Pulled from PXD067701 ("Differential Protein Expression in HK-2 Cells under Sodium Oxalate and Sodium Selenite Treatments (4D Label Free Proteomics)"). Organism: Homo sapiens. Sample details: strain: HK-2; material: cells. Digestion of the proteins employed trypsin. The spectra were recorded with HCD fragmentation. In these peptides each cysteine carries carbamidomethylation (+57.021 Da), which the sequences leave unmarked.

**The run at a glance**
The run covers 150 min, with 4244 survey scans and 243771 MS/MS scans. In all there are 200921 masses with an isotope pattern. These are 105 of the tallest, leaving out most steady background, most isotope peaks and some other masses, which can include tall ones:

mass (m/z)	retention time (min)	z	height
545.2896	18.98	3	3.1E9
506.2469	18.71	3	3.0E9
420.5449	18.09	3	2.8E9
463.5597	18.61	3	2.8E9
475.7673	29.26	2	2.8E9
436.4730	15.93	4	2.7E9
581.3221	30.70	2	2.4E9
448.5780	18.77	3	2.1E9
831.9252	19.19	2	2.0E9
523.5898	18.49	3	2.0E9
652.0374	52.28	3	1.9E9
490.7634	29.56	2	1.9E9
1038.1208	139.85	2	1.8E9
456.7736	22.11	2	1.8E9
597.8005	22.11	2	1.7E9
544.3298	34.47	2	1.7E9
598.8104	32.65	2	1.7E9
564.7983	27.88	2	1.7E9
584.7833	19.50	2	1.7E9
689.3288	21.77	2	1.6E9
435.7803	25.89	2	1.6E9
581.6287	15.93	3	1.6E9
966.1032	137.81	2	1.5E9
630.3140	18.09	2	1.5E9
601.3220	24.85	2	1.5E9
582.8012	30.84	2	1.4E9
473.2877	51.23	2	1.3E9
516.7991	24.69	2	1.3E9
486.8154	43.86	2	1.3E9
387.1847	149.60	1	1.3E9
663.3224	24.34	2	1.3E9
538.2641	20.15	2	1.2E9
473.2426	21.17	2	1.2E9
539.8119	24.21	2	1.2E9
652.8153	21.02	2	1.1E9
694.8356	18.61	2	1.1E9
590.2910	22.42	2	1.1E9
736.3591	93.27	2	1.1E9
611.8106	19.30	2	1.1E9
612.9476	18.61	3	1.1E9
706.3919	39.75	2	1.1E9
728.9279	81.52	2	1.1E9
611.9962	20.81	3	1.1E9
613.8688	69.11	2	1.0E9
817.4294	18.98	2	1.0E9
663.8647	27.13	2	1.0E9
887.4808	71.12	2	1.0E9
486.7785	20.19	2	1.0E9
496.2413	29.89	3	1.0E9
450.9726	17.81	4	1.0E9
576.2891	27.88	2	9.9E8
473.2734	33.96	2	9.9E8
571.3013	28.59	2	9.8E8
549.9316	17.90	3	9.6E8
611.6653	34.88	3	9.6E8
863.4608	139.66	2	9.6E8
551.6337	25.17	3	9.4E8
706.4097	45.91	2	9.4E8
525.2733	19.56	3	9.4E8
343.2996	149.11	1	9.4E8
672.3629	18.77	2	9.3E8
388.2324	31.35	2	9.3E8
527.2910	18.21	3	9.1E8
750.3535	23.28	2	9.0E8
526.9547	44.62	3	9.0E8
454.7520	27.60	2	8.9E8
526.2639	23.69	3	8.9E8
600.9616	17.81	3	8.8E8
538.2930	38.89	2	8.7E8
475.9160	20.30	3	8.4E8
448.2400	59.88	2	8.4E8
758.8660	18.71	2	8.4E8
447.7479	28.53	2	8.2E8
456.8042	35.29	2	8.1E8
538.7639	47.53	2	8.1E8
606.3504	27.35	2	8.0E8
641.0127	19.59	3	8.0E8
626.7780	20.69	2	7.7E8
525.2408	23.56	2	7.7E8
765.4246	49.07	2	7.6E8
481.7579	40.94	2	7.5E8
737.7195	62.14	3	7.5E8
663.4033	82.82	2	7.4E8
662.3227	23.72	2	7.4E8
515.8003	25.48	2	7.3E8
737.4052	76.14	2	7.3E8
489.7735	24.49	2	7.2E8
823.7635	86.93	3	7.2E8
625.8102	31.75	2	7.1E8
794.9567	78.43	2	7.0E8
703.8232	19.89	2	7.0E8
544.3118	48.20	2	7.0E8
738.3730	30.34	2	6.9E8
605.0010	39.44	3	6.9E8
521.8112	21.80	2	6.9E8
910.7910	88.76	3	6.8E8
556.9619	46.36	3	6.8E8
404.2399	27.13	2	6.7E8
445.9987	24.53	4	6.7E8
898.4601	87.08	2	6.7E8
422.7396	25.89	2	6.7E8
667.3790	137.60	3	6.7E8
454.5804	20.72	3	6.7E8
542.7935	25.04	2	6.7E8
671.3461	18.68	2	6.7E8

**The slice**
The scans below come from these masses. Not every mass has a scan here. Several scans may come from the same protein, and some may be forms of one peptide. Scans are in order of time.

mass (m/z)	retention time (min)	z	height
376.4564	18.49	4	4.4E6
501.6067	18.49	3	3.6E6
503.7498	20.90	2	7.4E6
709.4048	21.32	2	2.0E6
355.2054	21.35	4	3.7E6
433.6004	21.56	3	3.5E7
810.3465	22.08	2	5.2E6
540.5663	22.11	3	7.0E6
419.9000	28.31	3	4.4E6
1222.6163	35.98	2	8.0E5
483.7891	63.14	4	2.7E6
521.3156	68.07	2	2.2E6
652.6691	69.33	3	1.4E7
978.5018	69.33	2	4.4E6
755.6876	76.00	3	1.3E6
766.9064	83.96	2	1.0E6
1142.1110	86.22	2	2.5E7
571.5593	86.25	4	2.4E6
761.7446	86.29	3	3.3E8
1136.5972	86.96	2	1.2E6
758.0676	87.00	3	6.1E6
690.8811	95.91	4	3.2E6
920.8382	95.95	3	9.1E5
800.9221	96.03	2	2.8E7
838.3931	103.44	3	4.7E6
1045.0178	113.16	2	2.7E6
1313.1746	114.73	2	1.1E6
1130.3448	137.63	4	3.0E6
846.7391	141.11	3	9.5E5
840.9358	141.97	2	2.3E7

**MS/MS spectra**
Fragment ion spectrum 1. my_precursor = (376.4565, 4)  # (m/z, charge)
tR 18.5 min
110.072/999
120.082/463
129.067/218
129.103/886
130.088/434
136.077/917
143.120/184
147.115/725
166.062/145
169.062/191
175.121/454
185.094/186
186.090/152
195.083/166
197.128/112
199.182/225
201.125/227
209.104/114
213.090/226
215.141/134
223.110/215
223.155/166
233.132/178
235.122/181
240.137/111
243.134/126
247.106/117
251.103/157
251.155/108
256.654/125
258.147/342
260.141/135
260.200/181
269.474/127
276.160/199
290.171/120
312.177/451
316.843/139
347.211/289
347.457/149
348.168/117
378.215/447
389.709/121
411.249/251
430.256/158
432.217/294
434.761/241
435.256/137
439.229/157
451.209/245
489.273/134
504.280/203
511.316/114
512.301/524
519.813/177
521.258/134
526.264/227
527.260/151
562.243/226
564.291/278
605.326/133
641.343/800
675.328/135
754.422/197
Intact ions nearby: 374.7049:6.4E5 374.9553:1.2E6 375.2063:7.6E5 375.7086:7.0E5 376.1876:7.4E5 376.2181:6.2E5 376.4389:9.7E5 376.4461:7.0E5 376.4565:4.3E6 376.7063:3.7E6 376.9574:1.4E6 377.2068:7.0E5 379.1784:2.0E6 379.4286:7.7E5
Candidates, best first:
  GQGHGAQLLETVHR (0.99)
Peak labels: 175.12 [y1], 312.18 [y2], 411.25 [y3], 512.30 [y4], 256.65 [y4++], 641.34 [y5], 754.42 [y6], 186.09 [b2], 169.06 [b2-NH3], 110.07 [Imm-H]

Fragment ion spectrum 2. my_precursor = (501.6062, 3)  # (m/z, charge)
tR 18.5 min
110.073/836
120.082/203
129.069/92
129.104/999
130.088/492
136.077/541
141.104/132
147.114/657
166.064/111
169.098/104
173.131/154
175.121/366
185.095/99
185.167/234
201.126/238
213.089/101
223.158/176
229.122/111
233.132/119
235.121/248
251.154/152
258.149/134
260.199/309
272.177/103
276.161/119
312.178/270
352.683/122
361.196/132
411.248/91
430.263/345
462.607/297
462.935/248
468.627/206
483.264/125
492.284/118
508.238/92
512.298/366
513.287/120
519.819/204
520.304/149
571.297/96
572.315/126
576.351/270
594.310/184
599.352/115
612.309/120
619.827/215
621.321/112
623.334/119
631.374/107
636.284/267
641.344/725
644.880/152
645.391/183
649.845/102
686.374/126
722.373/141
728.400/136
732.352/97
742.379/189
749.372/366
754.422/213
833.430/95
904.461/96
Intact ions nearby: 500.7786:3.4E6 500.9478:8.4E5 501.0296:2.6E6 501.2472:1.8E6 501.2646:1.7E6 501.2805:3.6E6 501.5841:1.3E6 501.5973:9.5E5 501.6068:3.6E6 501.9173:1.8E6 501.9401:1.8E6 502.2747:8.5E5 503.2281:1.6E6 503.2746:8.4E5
Same neutral mass as scan 1, in a different charge state and at about the same time. Shared peaks include that scan's y1, y2, y3, y4, y5 and y6.
Candidates, best first:
  GQGHGAQLLETVHR (0.99)
Peak labels: 175.12 [y1], 312.18 [y2], 411.25 [y3], 512.30 [y4], 641.34 [y5], 754.42 [y6], 636.28 [b7], 749.37 [b8], 623.33 [y5-H2O], 732.35 [b8-NH3], 110.07 [Imm-H]

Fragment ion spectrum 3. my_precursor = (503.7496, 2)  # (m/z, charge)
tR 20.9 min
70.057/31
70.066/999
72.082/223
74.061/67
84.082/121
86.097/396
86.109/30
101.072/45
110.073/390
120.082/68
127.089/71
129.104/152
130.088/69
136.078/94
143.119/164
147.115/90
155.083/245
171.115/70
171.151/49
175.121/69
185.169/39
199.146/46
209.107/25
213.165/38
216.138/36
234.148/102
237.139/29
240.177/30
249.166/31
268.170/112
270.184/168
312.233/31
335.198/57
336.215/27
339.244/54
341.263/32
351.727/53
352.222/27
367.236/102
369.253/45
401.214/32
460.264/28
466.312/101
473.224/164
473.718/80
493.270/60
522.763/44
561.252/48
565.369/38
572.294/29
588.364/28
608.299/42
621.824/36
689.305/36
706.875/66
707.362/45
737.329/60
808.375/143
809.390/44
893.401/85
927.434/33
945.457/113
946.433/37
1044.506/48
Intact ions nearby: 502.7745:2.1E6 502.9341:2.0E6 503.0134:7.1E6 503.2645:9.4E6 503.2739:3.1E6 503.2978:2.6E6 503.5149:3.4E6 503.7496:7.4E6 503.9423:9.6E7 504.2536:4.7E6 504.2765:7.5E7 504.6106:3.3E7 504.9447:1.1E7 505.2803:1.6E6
Candidates, best first:
  IGFQCPER (0.99)
Peak labels: 175.12 [y1], 401.21 [y3], 561.25 [y4], 689.31 [y5], 893.40 [y7], 171.12 [b2], 143.12 [a2], 70.07 [Imm-P], 86.10 [Imm-L/I], 101.07 [Imm-Q], 120.08 [Imm-F]

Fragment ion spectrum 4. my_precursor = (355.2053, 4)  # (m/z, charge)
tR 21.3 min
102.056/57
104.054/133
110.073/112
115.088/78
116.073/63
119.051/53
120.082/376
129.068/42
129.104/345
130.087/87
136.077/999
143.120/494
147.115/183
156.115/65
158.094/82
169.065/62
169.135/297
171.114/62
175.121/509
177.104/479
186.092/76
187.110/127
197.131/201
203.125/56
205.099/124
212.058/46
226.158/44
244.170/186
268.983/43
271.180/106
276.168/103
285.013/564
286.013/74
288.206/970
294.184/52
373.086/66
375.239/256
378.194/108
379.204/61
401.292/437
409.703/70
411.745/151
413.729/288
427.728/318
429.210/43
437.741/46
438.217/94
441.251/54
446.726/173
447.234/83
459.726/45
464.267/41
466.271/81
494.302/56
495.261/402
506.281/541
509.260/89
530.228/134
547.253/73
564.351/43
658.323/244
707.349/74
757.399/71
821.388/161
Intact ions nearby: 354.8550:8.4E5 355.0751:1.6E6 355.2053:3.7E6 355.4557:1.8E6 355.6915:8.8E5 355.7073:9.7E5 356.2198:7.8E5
Candidates, best first:
  DREEKPVYILR (0.99)
Peak labels: 175.12 [y1], 288.21 [y2], 401.29 [y3], 564.35 [y4], 530.23 [b4], 658.32 [b5], 378.19 [b6++], 427.73 [b7++], 509.26 [b8++], 158.09 [y1-NH3], 271.18 [y2-NH3], 102.06 [Imm-E], 136.08 [Imm-Y]

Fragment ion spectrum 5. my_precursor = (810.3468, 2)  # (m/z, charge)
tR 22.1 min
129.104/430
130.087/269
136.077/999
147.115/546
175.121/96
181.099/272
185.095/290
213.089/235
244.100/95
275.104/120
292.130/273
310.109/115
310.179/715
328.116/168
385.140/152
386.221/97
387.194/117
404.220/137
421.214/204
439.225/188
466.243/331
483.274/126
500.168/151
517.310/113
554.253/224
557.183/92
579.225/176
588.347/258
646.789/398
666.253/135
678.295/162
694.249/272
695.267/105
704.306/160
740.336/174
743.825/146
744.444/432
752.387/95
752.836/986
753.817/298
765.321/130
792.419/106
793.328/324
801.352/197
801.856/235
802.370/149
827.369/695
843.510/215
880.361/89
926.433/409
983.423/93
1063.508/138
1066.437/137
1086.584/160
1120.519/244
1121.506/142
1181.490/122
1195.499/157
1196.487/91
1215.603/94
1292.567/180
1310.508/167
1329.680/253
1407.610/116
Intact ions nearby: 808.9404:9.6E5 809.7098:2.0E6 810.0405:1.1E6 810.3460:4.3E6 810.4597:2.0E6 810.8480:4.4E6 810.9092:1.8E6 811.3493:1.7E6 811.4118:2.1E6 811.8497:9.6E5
Candidates, best first:
  DPDGDGHVSWDEYK (0.99)
Peak labels: 147.12 [y1], 310.18 [y2], 439.23 [y3], 554.25 [y4], 740.34 [y5], 827.37 [y6], 926.43 [y7], 1063.51 [y8], 1120.52 [y9], 1292.57 [y11], 646.79 [y11++], 1407.61 [y12], 704.31 [y12++], 752.84 [y13++], 213.09 [b2], 328.12 [b3], 385.14 [b4], 500.17 [b5], 694.25 [b7], 793.33 [b8], 880.36 [b9], 1066.44 [b10], 1310.51 [b12], 129.10 [y1-H2O], 130.09 [y1-NH3], 421.21 [y3-H2O], 743.83 [y13-H2O++], 310.11 [b3-H2O], 185.10 [a2], 666.25 [a7], 765.32 [a8], 579.23 [int PDGDGH], 136.08 [Imm-Y]

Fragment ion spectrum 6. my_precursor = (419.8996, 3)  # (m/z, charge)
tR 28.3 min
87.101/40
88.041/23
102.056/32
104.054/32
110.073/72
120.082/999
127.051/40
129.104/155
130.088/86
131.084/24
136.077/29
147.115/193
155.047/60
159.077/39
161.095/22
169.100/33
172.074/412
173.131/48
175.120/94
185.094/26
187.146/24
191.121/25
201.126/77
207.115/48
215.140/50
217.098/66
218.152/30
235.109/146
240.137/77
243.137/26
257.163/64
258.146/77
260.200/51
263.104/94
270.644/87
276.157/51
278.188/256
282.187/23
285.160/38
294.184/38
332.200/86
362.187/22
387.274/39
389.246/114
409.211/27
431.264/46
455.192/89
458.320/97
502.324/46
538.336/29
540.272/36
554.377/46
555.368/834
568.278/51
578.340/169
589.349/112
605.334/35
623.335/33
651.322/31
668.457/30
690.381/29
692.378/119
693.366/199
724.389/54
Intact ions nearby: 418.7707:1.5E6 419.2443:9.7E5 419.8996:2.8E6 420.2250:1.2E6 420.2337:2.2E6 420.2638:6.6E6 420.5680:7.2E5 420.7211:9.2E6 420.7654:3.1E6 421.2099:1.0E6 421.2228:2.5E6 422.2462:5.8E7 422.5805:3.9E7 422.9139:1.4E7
Candidates, best first:
  STHELTSLLEK (0.99)
Peak labels: 147.12 [y1], 276.16 [y2], 389.25 [y3], 502.32 [y4], 589.35 [y5], 455.19 [b4], 568.28 [b5], 129.10 [y1-H2O], 130.09 [y1-NH3], 258.15 [y2-H2O], 651.32 [b6-H2O], 161.10 [a2], 102.06 [Imm-E], 110.07 [Imm-H]

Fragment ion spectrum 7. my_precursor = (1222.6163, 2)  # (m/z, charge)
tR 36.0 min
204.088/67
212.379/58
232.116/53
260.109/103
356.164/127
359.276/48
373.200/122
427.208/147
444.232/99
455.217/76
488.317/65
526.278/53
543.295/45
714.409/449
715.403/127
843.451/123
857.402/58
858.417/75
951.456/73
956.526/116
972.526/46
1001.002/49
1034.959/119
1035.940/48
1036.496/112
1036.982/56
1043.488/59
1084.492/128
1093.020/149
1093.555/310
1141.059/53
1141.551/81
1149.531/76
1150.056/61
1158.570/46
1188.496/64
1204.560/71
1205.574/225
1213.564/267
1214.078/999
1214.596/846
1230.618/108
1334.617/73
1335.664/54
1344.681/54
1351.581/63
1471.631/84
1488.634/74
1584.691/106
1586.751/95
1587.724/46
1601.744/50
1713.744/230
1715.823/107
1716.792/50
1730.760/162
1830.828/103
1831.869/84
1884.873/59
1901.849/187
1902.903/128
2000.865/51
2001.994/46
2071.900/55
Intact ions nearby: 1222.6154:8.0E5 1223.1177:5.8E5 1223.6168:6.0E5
Candidates, best first:
  QMIAVADENQNHHLEPEEVLK (0.99)
Peak labels: 488.32 [y4], 714.41 [y6], 843.45 [y7], 956.53 [y8], 1344.68 [y11], 1715.82 [y14], 1830.83 [y15], 951.46 [y16++], 1001.00 [y17++], 1036.50 [y18++], 1158.57 [y20++], 260.11 [b2], 444.23 [b4], 543.30 [b5], 858.42 [b8], 1351.58 [b12], 1601.74 [b14], 1730.76 [b15], 1043.49 [b18++], 1093.02 [b19++], 1149.53 [b20++], 1884.87 [y16-NH3], 1150.06 [y20-NH3++], 356.16 [b3-NH3], 427.21 [b4-NH3], 526.28 [b5-NH3], 1471.63 [b13-NH3], 1584.69 [b14-NH3], 1713.74 [b15-NH3], 857.40 [b15-NH3++], 1034.96 [b18-NH3++], 1084.49 [b19-NH3++], 1214.08 [p-NH3++], 455.22 [int PEEV]

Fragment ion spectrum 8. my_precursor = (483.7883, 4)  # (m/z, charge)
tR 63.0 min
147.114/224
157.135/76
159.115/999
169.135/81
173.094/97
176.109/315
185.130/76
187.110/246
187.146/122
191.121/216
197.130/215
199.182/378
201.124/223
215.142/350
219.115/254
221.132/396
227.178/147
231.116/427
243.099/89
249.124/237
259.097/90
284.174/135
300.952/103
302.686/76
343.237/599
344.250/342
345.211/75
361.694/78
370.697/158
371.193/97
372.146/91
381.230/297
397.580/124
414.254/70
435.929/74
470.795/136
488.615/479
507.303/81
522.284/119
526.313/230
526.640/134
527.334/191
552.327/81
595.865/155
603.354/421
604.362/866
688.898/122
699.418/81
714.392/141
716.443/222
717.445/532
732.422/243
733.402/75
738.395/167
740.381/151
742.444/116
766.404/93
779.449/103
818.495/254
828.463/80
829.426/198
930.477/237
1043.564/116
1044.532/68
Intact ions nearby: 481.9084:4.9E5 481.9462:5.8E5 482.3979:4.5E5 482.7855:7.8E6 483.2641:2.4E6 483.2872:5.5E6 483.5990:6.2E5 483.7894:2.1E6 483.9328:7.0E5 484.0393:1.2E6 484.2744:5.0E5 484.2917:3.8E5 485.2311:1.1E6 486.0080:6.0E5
Candidates, best first:
  EILLSADHIIIATGGRPR (0.90)
Peak labels: 714.39 [y7], 414.25 [y8++], 470.80 [y9++], 527.33 [y10++], 595.87 [y11++], 397.58 [y11+++], 435.93 [y12+++], 688.90 [y13++], 732.42 [y14++], 488.62 [y14+++], 526.31 [y15+++], 215.14 [a2]

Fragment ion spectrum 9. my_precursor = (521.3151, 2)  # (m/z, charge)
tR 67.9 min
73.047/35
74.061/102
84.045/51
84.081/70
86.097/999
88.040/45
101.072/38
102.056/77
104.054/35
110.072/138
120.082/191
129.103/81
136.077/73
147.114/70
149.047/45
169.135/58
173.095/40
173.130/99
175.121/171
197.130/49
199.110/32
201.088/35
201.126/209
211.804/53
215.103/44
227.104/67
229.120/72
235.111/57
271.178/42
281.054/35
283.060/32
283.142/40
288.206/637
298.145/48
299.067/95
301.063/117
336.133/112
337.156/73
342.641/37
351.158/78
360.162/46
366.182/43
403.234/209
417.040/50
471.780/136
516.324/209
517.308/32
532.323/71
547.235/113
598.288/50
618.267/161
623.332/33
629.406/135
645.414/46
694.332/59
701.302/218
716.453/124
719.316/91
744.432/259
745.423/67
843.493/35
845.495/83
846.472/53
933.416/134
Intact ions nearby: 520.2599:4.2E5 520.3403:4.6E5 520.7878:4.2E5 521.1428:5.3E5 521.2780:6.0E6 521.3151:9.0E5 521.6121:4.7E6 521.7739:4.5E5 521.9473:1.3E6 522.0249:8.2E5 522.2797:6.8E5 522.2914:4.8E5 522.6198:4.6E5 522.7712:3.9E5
Candidates, best first:
  VPEALFLPR (0.90)
Peak labels: 175.12 [y1], 532.32 [y4], 645.41 [y5], 716.45 [y6], 845.50 [y7], 471.78 [y8++], 197.13 [b2], 169.14 [a2], 298.15 [int PEA], 84.05 [Imm-E-H2O], 86.10 [Imm-L/I], 102.06 [Imm-E], 120.08 [Imm-F]

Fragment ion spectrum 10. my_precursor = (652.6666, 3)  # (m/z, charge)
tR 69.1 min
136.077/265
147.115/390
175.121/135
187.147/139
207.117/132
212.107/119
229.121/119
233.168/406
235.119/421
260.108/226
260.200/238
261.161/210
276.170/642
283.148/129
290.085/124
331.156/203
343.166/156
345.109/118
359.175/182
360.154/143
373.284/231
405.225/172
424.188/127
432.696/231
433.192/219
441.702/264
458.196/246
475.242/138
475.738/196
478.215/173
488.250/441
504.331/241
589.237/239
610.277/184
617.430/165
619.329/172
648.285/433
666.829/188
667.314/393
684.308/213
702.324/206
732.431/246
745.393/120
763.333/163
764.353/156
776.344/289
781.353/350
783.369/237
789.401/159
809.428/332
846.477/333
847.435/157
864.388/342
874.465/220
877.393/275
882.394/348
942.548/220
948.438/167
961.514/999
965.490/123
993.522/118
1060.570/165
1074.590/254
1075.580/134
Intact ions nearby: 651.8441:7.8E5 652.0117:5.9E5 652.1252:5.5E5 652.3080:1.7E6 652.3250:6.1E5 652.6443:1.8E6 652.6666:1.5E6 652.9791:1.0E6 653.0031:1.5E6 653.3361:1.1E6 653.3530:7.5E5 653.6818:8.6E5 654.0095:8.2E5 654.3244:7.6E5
Candidates, best first:
  HPNFNGNTLDNDIMLIK (0.99)
Peak labels: 147.12 [y1], 260.20 [y2], 373.28 [y3], 187.15 [y3++], 504.33 [y4], 732.43 [y6], 846.48 [y7], 961.51 [y8], 1074.59 [y9], 235.12 [b2], 610.28 [b5], 667.31 [b6], 781.35 [b7], 882.39 [b8], 441.70 [b8++], 331.16 [b3-H2O], 478.22 [b4-H2O], 763.33 [b7-H2O], 864.39 [b8-H2O], 432.70 [b8-H2O++], 433.19 [b8-NH3++], 343.17 [int LDN], 345.11 [int DND], 359.18 [int PNF], 458.20 [int LDND]

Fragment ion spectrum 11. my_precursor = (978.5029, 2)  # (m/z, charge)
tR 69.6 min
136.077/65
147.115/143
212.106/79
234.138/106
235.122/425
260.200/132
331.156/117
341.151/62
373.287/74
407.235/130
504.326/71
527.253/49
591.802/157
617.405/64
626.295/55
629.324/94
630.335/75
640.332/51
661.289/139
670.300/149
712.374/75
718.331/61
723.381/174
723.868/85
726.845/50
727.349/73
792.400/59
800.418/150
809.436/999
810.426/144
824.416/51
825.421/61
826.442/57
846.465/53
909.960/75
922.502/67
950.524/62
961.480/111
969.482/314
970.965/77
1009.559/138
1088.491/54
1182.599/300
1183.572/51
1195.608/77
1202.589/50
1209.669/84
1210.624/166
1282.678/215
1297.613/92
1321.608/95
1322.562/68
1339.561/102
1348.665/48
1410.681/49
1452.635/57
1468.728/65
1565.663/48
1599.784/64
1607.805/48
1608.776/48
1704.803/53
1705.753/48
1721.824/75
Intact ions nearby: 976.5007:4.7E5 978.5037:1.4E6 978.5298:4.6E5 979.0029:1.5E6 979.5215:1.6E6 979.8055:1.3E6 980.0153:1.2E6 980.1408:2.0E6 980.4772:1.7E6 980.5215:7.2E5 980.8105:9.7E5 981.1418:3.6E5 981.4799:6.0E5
The same neutral mass as scan 10, at another charge and at about the same time. The peaks in common include that scan's b2, y1, y2, y3, y4 and y7.
Candidates, best first:
  HPNFNGNTLDNDIMLIK (0.99)
Peak labels: 147.12 [y1], 260.20 [y2], 373.29 [y3], 504.33 [y4], 617.41 [y5], 846.47 [y7], 1607.81 [y14], 1721.82 [y15], 909.96 [y16++], 235.12 [b2], 1339.56 [b12], 670.30 [b12++], 1452.64 [b13], 1704.80 [y15-NH3], 331.16 [b3-H2O], 1322.56 [b12-NH3], 661.29 [b12-H2O++], 1565.66 [b14-H2O], 969.48 [p-H2O++]

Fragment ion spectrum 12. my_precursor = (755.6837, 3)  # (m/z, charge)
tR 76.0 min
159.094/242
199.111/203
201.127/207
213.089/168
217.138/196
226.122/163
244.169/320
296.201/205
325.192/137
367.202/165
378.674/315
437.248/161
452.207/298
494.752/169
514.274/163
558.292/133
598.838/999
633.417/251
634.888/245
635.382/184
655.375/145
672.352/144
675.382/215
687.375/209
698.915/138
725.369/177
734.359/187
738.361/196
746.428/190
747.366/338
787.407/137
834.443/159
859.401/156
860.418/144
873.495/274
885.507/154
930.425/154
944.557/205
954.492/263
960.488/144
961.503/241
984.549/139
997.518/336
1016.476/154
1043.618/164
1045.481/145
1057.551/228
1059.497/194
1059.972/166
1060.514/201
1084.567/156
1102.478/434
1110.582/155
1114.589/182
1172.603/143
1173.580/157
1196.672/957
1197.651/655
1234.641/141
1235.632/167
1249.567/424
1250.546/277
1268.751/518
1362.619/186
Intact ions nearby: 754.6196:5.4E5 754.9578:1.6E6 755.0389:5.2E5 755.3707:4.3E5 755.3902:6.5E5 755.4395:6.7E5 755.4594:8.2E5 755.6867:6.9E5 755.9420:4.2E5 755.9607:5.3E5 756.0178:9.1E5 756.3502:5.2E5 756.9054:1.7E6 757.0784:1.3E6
Candidates, best first:
  FPEYTHQLFGDDETAFGYK (0.75)
Peak labels: 367.20 [y3], 514.27 [y4], 930.43 [y8], 1102.48 [y10], 1249.57 [y11], 1362.62 [y12], 1059.50 [y18++], 452.21 [b7++], 1016.48 [b8], 1059.97 [b18++], 217.14 [a2]

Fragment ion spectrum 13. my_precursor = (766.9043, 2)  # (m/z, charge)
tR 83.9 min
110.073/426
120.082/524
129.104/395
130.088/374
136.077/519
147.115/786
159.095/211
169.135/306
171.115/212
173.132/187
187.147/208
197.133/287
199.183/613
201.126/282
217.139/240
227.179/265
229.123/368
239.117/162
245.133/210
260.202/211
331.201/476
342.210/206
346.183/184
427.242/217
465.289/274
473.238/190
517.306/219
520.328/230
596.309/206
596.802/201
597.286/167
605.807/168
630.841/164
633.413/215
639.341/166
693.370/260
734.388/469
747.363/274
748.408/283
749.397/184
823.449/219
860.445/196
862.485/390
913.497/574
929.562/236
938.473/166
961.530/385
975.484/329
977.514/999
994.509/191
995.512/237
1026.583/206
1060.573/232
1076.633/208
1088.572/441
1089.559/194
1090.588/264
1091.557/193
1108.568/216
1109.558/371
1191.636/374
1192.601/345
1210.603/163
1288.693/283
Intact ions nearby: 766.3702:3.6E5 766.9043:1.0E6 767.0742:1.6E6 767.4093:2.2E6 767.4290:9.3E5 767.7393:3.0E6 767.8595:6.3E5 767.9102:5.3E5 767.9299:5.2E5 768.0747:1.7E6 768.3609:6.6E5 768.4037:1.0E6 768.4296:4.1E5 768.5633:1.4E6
Candidates, best first:
  FPTVLDITAEDPSK (0.99)
Peak labels: 147.12 [y1], 331.20 [y3], 747.36 [y7], 860.45 [y8], 975.48 [y9], 1088.57 [y10], 1288.69 [y12], 693.37 [y13++], 245.13 [b2], 346.18 [b3], 129.10 [y1-H2O], 130.09 [y1-NH3], 427.24 [b4-H2O], 217.14 [a2], 120.08 [Imm-F]

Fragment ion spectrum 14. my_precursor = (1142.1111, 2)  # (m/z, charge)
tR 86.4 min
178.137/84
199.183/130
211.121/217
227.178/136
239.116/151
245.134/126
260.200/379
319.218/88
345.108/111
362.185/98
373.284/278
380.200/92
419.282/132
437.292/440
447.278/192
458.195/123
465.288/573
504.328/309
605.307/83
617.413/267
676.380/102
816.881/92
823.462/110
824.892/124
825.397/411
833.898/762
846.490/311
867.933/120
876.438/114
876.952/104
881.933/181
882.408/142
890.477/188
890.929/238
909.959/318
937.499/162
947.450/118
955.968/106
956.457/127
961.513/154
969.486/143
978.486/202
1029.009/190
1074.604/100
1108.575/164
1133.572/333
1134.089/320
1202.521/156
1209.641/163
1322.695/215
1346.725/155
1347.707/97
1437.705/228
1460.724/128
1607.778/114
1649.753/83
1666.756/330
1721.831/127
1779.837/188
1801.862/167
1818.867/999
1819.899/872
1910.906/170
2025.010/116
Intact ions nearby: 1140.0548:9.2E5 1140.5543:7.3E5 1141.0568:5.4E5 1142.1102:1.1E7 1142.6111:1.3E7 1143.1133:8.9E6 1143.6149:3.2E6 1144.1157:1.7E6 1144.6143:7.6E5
Compared with scan 11, the neutral mass is about 327.22 Da heavier. Shared peaks include scan 11's y2, y3, y4, y5, y15 and y16++. Moved by the same mass, divided by the ion's charge: scan 11's b12 to 1666.76 (b15 here), b12++ to 833.90 (b15++ here), b13 to 1779.84 (b16 here).
Candidates, best first:
  IITHPNFNGNTLDNDIMLIK (0.99)
Peak labels: 260.20 [y2], 373.28 [y3], 504.33 [y4], 617.41 [y5], 846.49 [y7], 961.51 [y8], 1074.60 [y9], 1346.73 [y12], 1460.72 [y13], 1721.83 [y15], 909.96 [y16++], 978.49 [y17++], 1029.01 [y18++], 227.18 [b2], 465.29 [b4], 676.38 [b6], 823.46 [b7], 937.50 [b8], 1108.58 [b10], 605.31 [b11++], 1322.70 [b12], 1437.71 [b13], 1666.76 [b15], 833.90 [b15++], 1779.84 [b16], 1910.91 [b17], 955.97 [b17++], 1801.86 [y16-NH3], 969.49 [y17-H2O++], 447.28 [b4-H2O], 1649.75 [b15-NH3], 824.89 [b15-H2O++], 825.40 [b15-NH3++], 881.93 [b16-NH3++], 947.45 [b17-NH3++], 199.18 [a2], 437.29 [a4], 1133.57 [p-NH3++], 211.12 [int TH-CO], 239.12 [int TH], 245.13 [int IM], 345.11 [int DND], 458.20 [int LDND]

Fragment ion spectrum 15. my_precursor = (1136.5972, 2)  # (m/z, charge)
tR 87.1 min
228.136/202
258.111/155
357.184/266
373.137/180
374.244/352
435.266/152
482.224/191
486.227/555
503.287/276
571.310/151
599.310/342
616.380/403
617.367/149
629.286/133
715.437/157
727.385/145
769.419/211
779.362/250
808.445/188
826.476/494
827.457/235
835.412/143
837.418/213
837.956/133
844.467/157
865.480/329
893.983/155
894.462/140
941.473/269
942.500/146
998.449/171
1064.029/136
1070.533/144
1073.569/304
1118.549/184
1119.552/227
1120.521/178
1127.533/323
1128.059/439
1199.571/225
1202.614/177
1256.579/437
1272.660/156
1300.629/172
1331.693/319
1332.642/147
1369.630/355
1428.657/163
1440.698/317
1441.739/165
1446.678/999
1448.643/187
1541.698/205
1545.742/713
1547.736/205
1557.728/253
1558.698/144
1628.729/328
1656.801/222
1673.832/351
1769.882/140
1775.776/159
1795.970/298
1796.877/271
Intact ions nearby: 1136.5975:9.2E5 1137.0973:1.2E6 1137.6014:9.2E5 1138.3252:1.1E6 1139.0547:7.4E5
Candidates, best first:
  LNEELKVDEETQEVLENLK (0.99)
Peak labels: 374.24 [y3], 503.29 [y4], 715.44 [y6], 844.47 [y7], 1073.57 [y9], 1202.61 [y10], 1331.69 [y11], 1446.68 [y12], 1545.74 [y13], 1673.83 [y14], 837.42 [y14++], 893.98 [y15++], 228.14 [b2], 357.18 [b3], 486.23 [b4], 599.31 [b5], 727.39 [b6], 826.48 [b7], 1070.53 [b9], 1199.57 [b10], 1300.63 [b11], 1428.66 [b12], 1557.73 [b13], 779.36 [b13++], 1656.80 [b14], 1769.88 [b15], 827.46 [y7-NH3], 808.45 [b7-H2O], 571.31 [a5], 1128.06 [p-NH3++], 258.11 [int QE], 373.14 [int NEE]

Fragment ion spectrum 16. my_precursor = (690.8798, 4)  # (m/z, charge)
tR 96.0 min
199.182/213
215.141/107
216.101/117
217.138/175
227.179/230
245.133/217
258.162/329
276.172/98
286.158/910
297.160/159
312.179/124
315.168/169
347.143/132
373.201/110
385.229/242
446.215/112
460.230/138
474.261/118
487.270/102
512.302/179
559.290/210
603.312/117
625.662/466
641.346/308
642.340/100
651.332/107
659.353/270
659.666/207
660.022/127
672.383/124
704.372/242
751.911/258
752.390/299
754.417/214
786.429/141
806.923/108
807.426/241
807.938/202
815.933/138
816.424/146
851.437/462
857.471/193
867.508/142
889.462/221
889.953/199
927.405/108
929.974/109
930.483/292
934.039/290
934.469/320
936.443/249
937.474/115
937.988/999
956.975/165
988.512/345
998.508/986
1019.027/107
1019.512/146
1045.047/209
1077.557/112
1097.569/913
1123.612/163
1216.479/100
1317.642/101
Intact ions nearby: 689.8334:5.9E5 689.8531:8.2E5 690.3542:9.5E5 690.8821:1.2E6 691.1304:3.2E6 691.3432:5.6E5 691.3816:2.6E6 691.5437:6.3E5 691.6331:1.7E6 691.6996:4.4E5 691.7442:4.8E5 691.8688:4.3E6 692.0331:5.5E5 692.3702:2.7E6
Against scan 1, the neutral mass is about 1257.69 Da heavier. Recurring here: that scan's y2, y4, y5 and y6.
Candidates, best first:
  VSQMLILTPFQGQGHGAQLLETVHR (0.99)
Peak labels: 312.18 [y2], 512.30 [y4], 641.35 [y5], 754.42 [y6], 867.51 [y7], 1123.61 [y10], 659.35 [y12++], 815.93 [y15++], 889.46 [y16++], 937.99 [y17++], 625.66 [y17+++], 988.51 [y18++], 1045.05 [y19++], 315.17 [b3], 446.22 [b4], 559.29 [b5], 672.38 [b6], 806.92 [y15-H2O++], 807.43 [y15-NH3++], 297.16 [b3-H2O]
Another precursor seems to contribute: ANEFHDVNCEVVAVSVDSHFSHLAWINTPR (5+), giving 786.43 [y6], 857.47 [y7], 927.41 [b8], 1216.48 [b10]

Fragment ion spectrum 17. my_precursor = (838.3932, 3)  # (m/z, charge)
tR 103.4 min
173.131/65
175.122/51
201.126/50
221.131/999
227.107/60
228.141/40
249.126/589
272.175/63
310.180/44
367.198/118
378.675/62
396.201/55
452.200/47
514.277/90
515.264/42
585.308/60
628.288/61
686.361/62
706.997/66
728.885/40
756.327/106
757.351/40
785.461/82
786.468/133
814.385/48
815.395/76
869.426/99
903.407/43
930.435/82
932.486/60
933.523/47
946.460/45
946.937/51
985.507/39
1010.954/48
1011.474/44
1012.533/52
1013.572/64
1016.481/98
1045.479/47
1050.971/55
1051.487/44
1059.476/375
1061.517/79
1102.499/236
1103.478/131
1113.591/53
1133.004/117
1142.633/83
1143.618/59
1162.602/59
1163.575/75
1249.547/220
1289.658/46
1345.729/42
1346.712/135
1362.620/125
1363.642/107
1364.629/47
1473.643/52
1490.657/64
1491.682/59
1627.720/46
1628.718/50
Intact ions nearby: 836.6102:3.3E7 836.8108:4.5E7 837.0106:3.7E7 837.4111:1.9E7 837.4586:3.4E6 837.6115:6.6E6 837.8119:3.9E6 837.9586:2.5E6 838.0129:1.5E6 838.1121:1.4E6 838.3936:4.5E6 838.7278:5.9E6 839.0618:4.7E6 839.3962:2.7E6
Candidates, best first:
  TFFPEYTHQLFGDDETAFGYK (0.99)
Peak labels: 310.18 [y2], 367.20 [y3], 514.28 [y4], 585.31 [y5], 686.36 [y6], 815.40 [y7], 930.44 [y8], 1249.55 [y11], 1362.62 [y12], 1490.66 [y13], 1627.72 [y14], 814.39 [y14++], 1010.95 [y17++], 1059.48 [y18++], 1133.00 [y19++], 249.13 [b2], 396.20 [b3], 1102.50 [b19++], 1473.64 [y13-NH3], 1050.97 [y18-NH3++], 221.13 [a2], 1628.72 [y14 13C]

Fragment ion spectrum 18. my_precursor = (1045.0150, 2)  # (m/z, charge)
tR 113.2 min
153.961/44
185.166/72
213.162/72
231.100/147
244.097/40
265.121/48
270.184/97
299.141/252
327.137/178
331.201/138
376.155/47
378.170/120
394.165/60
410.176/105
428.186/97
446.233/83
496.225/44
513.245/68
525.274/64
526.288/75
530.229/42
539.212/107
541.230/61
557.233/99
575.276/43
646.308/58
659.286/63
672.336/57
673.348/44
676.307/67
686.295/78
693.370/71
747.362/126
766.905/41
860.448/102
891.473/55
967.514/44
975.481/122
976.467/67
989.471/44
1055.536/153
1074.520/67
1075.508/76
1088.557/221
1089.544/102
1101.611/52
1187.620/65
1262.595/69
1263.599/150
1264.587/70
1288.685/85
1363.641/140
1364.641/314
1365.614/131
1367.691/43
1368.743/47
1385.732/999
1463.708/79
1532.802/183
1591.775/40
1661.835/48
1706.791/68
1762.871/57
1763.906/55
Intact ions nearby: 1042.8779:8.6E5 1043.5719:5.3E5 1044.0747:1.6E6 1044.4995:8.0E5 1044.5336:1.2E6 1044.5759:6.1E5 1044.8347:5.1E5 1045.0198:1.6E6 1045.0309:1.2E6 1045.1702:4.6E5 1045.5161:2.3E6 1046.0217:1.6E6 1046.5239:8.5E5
Against scan 13, this peptide measures about 556.22 Da heavier. Recurring here: scan 13's y3, y7, y8, y9, y10, y12 and y13++.
Candidates, best first:
  YYTEFPTVLDITAEDPSK (0.99)
Peak labels: 331.20 [y3], 446.23 [y4], 575.28 [y5], 646.31 [y6], 747.36 [y7], 860.45 [y8], 975.48 [y9], 1088.56 [y10], 1187.62 [y11], 1288.69 [y12], 1385.73 [y13], 693.37 [y13++], 1532.80 [y14], 766.91 [y14++], 1661.84 [y15], 1762.87 [y16], 327.14 [b2], 428.19 [b3], 557.23 [b4], 410.18 [b3-H2O], 539.21 [b4-H2O], 686.30 [b5-H2O], 299.14 [a2], 231.10 [int TE], 265.12 [int YT], 376.16 [int YTE-H2O], 378.17 [int TEF], 394.17 [int YTE]
Another precursor seems to contribute: IVGLDQVTGMTETAFGSAYK (2+), giving 213.16 [b2], 270.18 [b3], 525.27 [y5], 1074.52 [y10], 1262.60 [y12], 1363.64 [y13]

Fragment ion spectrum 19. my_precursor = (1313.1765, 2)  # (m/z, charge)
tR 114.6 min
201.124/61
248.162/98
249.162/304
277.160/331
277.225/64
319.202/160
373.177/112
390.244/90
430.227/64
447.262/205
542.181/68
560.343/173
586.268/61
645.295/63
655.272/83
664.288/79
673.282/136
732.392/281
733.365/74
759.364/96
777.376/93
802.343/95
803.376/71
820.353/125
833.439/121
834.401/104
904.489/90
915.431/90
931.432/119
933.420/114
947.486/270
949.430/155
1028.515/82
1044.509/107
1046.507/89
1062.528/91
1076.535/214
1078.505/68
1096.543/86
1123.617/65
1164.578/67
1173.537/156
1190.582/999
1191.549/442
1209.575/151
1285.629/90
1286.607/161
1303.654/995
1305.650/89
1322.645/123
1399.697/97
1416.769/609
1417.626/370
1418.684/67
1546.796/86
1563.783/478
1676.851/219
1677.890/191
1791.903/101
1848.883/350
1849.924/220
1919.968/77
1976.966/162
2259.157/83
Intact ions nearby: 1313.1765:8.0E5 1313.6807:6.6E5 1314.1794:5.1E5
Candidates, best first:
  YILSGDGAGDLFIINENTGDIQATK (0.99)
Peak labels: 248.16 [y2], 319.20 [y3], 447.26 [y4], 560.34 [y5], 732.39 [y7], 833.44 [y8], 947.49 [y9], 1076.54 [y10], 1190.58 [y11], 1303.65 [y12], 1563.78 [y14], 1791.90 [y16], 1919.97 [y18], 1976.97 [y19], 1046.51 [y20++], 277.16 [b2], 390.24 [b3], 777.38 [b8], 834.40 [b9], 949.43 [b10], 1062.53 [b11], 1209.58 [b12], 1322.65 [b13], 430.23 [y4-NH3], 1173.54 [y11-NH3], 1285.63 [y12-H2O], 1286.61 [y12-NH3], 1399.70 [y13-NH3], 1546.80 [y14-NH3], 759.36 [b8-H2O], 931.43 [b10-H2O], 1044.51 [b11-H2O], 1191.55 [b12-H2O], 249.16 [a2], 201.12 [int LS]

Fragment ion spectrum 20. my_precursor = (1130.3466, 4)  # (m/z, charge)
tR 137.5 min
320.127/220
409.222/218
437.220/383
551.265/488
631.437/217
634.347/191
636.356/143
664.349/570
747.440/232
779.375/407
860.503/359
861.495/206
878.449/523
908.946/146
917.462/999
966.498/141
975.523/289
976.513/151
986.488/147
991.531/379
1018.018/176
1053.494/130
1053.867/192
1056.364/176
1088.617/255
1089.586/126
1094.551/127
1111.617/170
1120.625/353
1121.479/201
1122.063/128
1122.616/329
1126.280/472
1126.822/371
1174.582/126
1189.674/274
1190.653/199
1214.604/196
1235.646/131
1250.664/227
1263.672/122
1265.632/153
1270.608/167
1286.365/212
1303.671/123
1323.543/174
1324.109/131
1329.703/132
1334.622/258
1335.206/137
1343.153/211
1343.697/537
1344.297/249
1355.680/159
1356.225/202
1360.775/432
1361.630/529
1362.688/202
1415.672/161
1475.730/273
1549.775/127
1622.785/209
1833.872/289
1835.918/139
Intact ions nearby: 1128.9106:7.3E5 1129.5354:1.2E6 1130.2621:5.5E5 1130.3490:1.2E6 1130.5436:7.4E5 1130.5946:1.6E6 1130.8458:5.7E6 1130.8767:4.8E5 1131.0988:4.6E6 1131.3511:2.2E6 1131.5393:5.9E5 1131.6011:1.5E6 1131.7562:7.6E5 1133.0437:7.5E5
Candidates, best first: none found

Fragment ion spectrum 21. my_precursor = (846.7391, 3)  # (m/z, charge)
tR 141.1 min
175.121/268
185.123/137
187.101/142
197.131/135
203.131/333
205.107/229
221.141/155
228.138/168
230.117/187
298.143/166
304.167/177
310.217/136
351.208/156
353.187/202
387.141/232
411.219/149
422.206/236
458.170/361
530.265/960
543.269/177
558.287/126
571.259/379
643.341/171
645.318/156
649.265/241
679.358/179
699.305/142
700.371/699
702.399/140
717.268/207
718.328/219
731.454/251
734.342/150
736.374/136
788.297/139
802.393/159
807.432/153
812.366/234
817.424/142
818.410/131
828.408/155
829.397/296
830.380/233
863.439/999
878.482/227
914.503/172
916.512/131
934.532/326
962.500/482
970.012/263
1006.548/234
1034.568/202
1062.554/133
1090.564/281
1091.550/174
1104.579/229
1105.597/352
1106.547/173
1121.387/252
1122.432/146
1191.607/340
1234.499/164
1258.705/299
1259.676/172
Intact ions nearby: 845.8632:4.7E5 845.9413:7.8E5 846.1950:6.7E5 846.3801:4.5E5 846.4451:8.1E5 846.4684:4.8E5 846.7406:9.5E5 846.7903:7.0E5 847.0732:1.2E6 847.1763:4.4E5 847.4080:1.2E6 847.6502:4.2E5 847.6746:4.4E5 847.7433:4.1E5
Candidates, best first:
  EEACNMAWELLTQVYGIPEER (0.99)
Peak labels: 175.12 [y1], 304.17 [y2], 530.27 [y4], 643.34 [y5], 700.37 [y6], 863.44 [y7], 962.50 [y8], 1090.56 [y9], 1191.61 [y10], 1121.39 [b9], 1234.50 [b10]

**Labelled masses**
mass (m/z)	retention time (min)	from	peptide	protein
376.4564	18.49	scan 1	GQGHGAQLLETVHR	HAT1
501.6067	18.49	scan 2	GQGHGAQLLETVHR	HAT1
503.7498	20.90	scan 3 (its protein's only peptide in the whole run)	IGFQCPER	SHISA2 (rests on one peptide)
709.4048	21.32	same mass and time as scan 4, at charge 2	DREEKPVYILR	CDH6
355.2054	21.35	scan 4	DREEKPVYILR	CDH6
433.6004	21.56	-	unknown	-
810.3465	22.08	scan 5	DPDGDGHVSWDEYK	SDF4
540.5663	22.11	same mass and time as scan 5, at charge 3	DPDGDGHVSWDEYK	SDF4
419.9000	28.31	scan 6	STHELTSLLEK	MPRIP
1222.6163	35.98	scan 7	QMIAVADENQNHHLEPEEVLK	SDF4
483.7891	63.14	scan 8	EILLSADHIIIATGGRPR	TXNRD2
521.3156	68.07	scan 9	VPEALFLPR	CDH6
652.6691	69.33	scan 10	HPNFNGNTLDNDIMLIK	Trypsin (P00761) of Sus scrofa, a contaminant
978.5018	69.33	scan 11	HPNFNGNTLDNDIMLIK	Trypsin (P00761) of Sus scrofa, a contaminant
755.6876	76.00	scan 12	FPEYTHQLFGDDETAFGYK (uncertain)	HAT1, if the peptide is right
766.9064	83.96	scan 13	FPTVLDITAEDPSK	HAT1
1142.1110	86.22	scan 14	IITHPNFNGNTLDNDIMLIK	Trypsin (P00761) of Sus scrofa, a contaminant
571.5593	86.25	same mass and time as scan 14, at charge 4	IITHPNFNGNTLDNDIMLIK	Trypsin (P00761) of Sus scrofa, a contaminant
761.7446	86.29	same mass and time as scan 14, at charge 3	IITHPNFNGNTLDNDIMLIK	Trypsin (P00761) of Sus scrofa, a contaminant
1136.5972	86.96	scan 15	LNEELKVDEETQEVLENLK	SDF4
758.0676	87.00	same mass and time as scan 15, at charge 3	LNEELKVDEETQEVLENLK	SDF4
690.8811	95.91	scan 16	VSQMLILTPFQGQGHGAQLLETVHR	HAT1
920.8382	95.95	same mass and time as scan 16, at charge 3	VSQMLILTPFQGQGHGAQLLETVHR	HAT1
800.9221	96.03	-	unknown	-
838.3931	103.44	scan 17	TFFPEYTHQLFGDDETAFGYK	HAT1
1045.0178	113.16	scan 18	YYTEFPTVLDITAEDPSK	HAT1
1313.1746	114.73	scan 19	YILSGDGAGDLFIINENTGDIQATK	CDH6
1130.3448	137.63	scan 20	unknown	-
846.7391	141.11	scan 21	EEACNMAWELLTQVYGIPEER	AARS2
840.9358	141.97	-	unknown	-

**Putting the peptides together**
- Scans 1, 2, 13, 16, 17 and 18: 5 peptides of Histone acetyltransferase type B catalytic subunit (HAT1, O14929). These scans cover residues 50-70 and 238-280 of its 419 residues. Scan 12 may belong here too.
- Scans 4, 9 and 19: 3 peptides of Cadherin-6 (CDH6, P55285). These scans cover residues 90-114, 117-127 and 693-701 of its 790 residues.
- Scans 5, 7 and 15: 3 peptides of 45 kDa calcium-binding protein (SDF4, Q9BRK5). These scans cover residues 150-163, 183-201 and 321-341 of its 362 residues.
- Scans 10, 11 and 14: 2 peptides of Trypsin (P00761, Sus scrofa), a common contaminant. These scans cover residues 78-97 of its 231 residues.